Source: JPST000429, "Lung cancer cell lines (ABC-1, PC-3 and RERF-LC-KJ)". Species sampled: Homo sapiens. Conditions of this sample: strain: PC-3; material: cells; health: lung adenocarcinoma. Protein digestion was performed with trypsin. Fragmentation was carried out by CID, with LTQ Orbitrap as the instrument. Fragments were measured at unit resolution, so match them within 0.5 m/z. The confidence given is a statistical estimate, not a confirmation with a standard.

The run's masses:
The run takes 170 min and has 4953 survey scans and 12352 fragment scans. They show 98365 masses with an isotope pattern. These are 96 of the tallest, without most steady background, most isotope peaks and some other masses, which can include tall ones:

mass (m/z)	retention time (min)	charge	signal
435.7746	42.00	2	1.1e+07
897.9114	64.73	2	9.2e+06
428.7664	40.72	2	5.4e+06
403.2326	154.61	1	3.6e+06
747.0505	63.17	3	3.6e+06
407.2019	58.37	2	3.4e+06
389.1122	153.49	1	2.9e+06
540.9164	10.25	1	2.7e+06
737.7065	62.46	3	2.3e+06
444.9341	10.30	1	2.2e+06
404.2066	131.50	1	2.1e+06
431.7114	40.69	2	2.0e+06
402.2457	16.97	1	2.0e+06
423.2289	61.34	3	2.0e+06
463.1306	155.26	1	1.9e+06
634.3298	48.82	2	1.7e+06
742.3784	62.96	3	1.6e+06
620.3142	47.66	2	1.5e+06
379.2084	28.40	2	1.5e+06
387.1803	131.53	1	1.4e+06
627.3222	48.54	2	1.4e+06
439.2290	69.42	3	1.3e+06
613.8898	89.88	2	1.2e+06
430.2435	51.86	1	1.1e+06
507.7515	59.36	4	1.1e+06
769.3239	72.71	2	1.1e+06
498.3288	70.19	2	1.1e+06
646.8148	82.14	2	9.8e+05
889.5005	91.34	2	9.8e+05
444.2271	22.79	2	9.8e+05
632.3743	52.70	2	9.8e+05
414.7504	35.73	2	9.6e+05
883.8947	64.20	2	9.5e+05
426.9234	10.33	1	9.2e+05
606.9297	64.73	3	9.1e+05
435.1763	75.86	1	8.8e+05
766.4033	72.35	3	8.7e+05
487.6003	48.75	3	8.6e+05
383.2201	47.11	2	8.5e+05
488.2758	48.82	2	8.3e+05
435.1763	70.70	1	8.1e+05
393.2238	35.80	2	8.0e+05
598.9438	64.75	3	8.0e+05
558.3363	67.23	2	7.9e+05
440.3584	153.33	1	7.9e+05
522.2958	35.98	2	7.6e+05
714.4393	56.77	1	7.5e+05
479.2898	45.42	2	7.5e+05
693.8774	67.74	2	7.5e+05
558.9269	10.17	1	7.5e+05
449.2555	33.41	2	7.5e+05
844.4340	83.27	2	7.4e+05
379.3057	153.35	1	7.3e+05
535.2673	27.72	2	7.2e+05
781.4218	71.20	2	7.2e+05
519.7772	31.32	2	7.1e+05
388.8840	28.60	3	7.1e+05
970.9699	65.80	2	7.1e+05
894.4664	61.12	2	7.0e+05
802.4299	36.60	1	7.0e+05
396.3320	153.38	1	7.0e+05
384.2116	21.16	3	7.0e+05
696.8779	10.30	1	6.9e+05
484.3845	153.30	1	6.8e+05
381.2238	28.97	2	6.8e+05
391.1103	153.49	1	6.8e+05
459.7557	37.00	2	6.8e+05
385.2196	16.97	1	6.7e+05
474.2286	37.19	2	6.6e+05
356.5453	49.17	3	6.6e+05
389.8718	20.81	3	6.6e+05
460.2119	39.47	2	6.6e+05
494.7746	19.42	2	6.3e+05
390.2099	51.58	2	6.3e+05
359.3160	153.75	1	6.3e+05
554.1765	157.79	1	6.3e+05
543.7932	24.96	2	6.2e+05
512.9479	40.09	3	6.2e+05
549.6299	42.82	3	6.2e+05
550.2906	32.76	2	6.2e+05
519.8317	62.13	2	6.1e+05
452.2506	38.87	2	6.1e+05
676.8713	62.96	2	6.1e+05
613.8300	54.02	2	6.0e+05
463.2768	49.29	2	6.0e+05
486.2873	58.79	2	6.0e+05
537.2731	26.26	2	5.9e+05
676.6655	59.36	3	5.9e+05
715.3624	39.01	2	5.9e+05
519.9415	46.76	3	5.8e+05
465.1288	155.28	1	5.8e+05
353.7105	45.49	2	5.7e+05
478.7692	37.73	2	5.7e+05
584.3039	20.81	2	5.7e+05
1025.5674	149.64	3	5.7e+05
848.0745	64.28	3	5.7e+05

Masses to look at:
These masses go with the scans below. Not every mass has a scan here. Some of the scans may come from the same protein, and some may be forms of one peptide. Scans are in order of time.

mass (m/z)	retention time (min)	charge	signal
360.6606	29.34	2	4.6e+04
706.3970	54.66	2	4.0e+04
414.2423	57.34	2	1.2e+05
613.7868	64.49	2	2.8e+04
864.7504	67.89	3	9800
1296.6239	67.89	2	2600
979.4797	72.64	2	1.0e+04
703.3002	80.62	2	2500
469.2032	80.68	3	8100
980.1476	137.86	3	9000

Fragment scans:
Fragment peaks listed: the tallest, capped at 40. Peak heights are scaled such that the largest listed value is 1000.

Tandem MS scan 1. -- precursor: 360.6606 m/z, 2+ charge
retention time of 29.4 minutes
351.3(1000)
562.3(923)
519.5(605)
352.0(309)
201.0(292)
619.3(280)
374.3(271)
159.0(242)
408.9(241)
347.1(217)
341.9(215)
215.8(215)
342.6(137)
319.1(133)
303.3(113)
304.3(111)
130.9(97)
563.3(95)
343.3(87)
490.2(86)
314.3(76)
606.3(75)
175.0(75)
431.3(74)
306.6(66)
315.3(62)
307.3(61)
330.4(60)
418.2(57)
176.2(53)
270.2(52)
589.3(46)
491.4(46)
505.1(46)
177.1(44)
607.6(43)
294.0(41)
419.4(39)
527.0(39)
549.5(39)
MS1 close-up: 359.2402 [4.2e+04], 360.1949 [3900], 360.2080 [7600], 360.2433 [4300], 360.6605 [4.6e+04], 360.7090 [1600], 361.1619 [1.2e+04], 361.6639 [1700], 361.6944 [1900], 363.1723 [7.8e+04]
Possible sequences:
  TGGMAFH (near certain)
Protein: Fatty acid synthase (FASN, P49327)
Fragment ions:
* 130.9 = a2+
* 159.0 = b2+
* 303.3 = y2+
* 319.1 = a4+
* 347.1 = b4+
* 351.3 = precursor-H2O++
* 374.3 = y3+
* 418.2 = b5+
* 505.1 = y4+
* 562.3 = y5+
* 563.3 = y5+ isotope
* 619.3 = y6+

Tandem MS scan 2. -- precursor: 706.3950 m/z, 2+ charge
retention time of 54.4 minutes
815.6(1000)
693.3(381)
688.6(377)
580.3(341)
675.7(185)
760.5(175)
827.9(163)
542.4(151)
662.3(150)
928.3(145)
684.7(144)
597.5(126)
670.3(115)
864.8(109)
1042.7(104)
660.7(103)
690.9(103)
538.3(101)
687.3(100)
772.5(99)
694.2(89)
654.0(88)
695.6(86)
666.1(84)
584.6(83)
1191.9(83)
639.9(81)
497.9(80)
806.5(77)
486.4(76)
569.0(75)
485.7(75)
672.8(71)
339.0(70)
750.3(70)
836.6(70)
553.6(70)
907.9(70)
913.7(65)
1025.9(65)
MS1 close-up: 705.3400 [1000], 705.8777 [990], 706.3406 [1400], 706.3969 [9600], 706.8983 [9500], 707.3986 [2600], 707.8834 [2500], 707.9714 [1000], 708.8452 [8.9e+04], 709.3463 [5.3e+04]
Possible sequences: none found

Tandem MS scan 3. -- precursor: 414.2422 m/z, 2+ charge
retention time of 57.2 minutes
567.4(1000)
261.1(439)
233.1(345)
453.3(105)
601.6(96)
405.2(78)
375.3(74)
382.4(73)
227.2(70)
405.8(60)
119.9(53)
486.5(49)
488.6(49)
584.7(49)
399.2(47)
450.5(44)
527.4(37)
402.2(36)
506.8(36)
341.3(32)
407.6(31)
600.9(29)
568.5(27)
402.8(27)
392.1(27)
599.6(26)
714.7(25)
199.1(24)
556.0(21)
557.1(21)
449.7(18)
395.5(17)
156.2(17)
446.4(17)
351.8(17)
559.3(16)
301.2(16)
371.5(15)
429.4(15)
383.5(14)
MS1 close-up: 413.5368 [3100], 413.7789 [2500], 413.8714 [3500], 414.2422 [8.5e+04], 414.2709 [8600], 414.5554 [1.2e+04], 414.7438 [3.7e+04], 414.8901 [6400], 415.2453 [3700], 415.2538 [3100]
Possible sequences:
  LFNAIIH (near certain)
Protein: Plectin (PLEC, Q15149) (or a close relative)
Fragment ions:
* 156.2 = y1+
* 227.2 = y4++
* 233.1 = a2+
* 261.1 = b2+
* 375.3 = b3+
* 382.4 = y3+
* 383.5 = y3+ isotope
* 453.3 = y4+
* 567.4 = y5+
* 568.5 = y5+ isotope

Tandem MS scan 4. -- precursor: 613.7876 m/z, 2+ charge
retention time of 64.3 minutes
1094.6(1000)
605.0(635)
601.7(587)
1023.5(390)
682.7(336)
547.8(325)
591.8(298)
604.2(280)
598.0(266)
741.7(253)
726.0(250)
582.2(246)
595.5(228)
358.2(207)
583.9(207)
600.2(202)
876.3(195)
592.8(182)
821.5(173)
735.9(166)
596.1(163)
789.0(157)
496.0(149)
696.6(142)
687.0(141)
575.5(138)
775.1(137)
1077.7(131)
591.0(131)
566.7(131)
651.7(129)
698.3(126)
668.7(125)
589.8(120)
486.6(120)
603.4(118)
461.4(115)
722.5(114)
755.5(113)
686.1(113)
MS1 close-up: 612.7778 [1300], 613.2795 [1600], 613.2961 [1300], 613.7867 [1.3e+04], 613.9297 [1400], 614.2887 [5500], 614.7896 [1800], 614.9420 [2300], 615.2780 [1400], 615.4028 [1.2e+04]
Possible sequences:
  FPQLDSTSFAN (near certain)
Protein: Fatty acid synthase (FASN, P49327)
Fragment ions:
* 605.0 = precursor-H2O++
* 876.3 = b8+
* 1023.5 = b9+
* 1094.6 = b10+

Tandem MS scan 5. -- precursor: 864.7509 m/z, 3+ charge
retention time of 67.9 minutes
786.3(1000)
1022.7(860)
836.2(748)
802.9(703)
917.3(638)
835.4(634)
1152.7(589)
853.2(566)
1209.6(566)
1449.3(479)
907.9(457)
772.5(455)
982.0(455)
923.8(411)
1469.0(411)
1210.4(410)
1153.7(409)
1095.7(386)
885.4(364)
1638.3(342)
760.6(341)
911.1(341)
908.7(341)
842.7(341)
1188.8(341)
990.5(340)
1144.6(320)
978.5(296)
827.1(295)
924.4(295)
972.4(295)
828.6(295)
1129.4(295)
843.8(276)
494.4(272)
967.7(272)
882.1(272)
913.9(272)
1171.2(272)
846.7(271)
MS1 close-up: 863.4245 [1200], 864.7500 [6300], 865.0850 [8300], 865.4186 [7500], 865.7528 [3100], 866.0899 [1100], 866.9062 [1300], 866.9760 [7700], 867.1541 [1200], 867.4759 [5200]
Possible sequences:
  QASPETSASPDGSQNLVYETELLR (very likely)
Protein: Golgin subfamily B member 1 (GOLGB1, Q14789)
Fragment ions:
* 760.6 = y6+
* 772.5 = b8+
* 786.3 = b16++
* 835.4 = b17++
* 911.1 = y16++
* 917.3 = b18++
* 923.8 = y7+
* 972.4 = b19-H2O++
* 990.5 = y18++
* 1022.7 = y8+
* 1209.6 = b23++

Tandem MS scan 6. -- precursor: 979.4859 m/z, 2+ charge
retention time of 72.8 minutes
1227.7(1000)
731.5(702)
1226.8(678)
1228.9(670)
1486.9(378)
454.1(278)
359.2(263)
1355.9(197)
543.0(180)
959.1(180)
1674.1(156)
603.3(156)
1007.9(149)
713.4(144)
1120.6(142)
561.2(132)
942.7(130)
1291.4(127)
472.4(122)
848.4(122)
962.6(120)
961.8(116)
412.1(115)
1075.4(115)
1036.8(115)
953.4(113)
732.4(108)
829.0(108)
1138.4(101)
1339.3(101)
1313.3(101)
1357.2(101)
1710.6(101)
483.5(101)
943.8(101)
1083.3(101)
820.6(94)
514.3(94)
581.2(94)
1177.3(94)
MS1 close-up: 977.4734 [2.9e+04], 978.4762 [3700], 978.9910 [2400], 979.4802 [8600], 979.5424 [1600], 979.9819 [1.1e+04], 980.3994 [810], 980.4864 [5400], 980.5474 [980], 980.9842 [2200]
Possible sequences:
  QRGNM(ox)EPIHFVRSQDK (likely)
  DAATIMQPYFTSNGLVTK as its M+1 isotope (long shot)
More than one sequence is compatible with the scan.
Protein: RUN and FYVE domain-containing protein 4 (RUFY4, Q6ZNE9), if the peptide is right
Fragment ions for the leading candidate:
* 603.3 = b5+
* 942.7 = b8+
* 1226.8 = y10+ or b10+
* 1355.9 = y11+
* 1674.1 = y14+

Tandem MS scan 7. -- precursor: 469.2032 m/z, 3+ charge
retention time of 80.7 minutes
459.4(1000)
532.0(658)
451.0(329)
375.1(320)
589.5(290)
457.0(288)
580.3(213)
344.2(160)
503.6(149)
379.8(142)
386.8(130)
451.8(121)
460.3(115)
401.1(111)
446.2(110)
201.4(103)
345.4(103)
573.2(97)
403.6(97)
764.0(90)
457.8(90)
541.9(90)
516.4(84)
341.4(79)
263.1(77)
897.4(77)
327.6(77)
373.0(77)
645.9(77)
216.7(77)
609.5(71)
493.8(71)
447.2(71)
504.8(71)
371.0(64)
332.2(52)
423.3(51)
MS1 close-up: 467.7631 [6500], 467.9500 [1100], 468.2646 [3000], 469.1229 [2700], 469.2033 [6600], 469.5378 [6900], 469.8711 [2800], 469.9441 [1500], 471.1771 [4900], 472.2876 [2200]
Possible sequences:
  DGGNGTSPDFSHSK (very likely)
Protein: Cyclic AMP-responsive element-binding protein 3-like protein 1 (CREB3L1, Q96BA8)
Fragment ions:
* 201.4 = b5++
* 344.2 = b4+
* 401.1 = b5+
* 503.6 = y9++
* 532.0 = y10++
* 645.9 = y13++

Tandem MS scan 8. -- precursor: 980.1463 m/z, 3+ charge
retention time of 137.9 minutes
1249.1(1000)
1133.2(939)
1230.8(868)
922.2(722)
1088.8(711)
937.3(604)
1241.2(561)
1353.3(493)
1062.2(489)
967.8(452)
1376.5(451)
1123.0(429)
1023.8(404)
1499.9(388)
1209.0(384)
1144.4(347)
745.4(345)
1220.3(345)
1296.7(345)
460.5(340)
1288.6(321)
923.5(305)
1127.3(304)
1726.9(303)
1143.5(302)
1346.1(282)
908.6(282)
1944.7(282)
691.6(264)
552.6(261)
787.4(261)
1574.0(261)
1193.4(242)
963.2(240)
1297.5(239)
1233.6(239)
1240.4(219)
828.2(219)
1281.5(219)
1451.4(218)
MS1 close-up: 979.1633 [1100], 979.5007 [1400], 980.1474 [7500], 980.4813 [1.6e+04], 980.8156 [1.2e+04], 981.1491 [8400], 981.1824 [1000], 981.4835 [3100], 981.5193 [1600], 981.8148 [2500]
Possible sequences:
  MVDLTQVMDDEVFMAFASYATIILSK (very likely)
Protein: Microsomal glutathione S-transferase 1 (MGST1, P10620)
Fragment ions:
* 460.5 = y4+
* 745.4 = y7+
* 787.4 = b7+
* 828.2 = b14++
* 908.6 = y8+
* 937.3 = b16++
* 963.2 = b17-H2O++
* 1133.2 = b20++
* 1240.4 = y22++ or b22++
* 1296.7 = b23++
* 1297.5 = y23++
* 1346.1 = y24-NH3++ or y24-H2O++
* 1353.3 = b24++
* 1376.5 = b12+

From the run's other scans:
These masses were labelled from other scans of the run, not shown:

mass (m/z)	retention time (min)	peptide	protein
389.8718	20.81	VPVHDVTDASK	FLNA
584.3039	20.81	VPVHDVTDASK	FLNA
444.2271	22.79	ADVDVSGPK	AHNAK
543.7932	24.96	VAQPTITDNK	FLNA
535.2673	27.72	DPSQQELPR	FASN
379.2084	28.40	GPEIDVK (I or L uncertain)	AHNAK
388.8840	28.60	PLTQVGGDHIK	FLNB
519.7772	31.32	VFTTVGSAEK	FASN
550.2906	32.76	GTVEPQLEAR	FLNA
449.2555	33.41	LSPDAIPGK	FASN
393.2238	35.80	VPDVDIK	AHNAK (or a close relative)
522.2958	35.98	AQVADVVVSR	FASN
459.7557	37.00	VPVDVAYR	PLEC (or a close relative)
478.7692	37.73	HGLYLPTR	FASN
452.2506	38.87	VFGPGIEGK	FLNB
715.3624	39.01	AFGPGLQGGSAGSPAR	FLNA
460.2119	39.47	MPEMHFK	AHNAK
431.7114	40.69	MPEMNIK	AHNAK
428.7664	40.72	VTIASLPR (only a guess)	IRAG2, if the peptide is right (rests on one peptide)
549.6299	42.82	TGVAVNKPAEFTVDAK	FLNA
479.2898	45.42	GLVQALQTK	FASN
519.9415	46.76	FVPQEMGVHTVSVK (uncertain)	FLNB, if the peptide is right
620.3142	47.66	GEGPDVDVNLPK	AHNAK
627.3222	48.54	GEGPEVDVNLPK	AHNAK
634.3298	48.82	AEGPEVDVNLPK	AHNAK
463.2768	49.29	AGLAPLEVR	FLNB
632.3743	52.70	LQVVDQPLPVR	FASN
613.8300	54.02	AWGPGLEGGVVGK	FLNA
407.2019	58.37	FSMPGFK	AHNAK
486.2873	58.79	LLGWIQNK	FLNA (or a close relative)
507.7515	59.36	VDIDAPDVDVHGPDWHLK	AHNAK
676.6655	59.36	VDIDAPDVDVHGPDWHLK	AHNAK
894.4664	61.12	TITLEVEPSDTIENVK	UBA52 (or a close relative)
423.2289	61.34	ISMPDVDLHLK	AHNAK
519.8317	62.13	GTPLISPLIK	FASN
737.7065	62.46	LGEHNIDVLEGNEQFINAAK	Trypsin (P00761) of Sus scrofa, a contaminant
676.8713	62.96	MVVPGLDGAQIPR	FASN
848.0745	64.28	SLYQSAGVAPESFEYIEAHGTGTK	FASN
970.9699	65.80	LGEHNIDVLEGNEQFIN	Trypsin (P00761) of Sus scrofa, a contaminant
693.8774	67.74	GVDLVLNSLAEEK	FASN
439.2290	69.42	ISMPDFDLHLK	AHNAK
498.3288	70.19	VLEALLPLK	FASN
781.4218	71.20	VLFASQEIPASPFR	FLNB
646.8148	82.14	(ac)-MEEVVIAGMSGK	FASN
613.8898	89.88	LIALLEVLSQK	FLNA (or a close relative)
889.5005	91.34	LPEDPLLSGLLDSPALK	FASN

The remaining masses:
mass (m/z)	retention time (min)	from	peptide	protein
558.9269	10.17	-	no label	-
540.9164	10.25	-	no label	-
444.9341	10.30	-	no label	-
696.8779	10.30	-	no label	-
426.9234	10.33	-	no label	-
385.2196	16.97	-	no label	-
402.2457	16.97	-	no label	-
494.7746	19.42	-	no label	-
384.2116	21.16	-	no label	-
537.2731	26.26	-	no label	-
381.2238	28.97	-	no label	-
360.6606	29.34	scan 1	TGGMAFH	FASN
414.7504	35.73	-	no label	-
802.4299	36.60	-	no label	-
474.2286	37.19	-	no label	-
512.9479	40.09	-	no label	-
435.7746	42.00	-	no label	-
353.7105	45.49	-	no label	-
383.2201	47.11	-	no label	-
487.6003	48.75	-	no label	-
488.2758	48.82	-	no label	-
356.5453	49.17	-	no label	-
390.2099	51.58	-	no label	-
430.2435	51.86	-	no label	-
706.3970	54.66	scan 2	no label	-
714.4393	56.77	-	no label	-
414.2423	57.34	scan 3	LFNAIIH	PLEC (or a close relative)
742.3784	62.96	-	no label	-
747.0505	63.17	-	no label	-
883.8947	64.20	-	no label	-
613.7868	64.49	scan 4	FPQLDSTSFAN	FASN
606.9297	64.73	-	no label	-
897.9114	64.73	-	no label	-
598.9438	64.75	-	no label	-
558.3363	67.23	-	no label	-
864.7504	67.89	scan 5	QASPETSASPDGSQNLVYETELLR	GOLGB1
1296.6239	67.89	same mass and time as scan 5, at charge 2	QASPETSASPDGSQNLVYETELLR	GOLGB1
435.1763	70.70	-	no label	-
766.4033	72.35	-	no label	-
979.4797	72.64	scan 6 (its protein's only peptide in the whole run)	QRGNM(ox)EPIHFVRSQDK (uncertain)	RUFY4, if the peptide is right (rests on one peptide)
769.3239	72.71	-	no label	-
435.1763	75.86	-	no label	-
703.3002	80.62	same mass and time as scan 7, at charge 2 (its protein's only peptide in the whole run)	DGGNGTSPDFSHSK	CREB3L1 (rests on one peptide)
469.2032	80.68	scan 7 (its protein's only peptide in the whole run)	DGGNGTSPDFSHSK	CREB3L1 (rests on one peptide)
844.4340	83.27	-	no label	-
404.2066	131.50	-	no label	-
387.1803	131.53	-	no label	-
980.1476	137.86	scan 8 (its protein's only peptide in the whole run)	MVDLTQVMDDEVFMAFASYATIILSK	MGST1 (rests on one peptide)
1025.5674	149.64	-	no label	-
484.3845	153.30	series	probably a PEG-type polymer or detergent, in a series 44.026 Da apart in neutral mass	-
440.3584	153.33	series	probably a PEG-type polymer or detergent, in a series 44.026 Da apart in neutral mass	-
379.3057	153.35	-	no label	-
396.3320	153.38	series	probably a PEG-type polymer or detergent, in a series 44.026 Da apart in neutral mass	-
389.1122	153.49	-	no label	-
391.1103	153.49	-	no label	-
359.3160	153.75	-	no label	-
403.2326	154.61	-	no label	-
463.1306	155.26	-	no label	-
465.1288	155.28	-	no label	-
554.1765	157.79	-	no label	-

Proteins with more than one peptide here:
- Scans 1 and 4: 2 peptides of Fatty acid synthase (FASN, P49327). These scans cover residues 677-683 and 1712-1722 of its 2511 residues.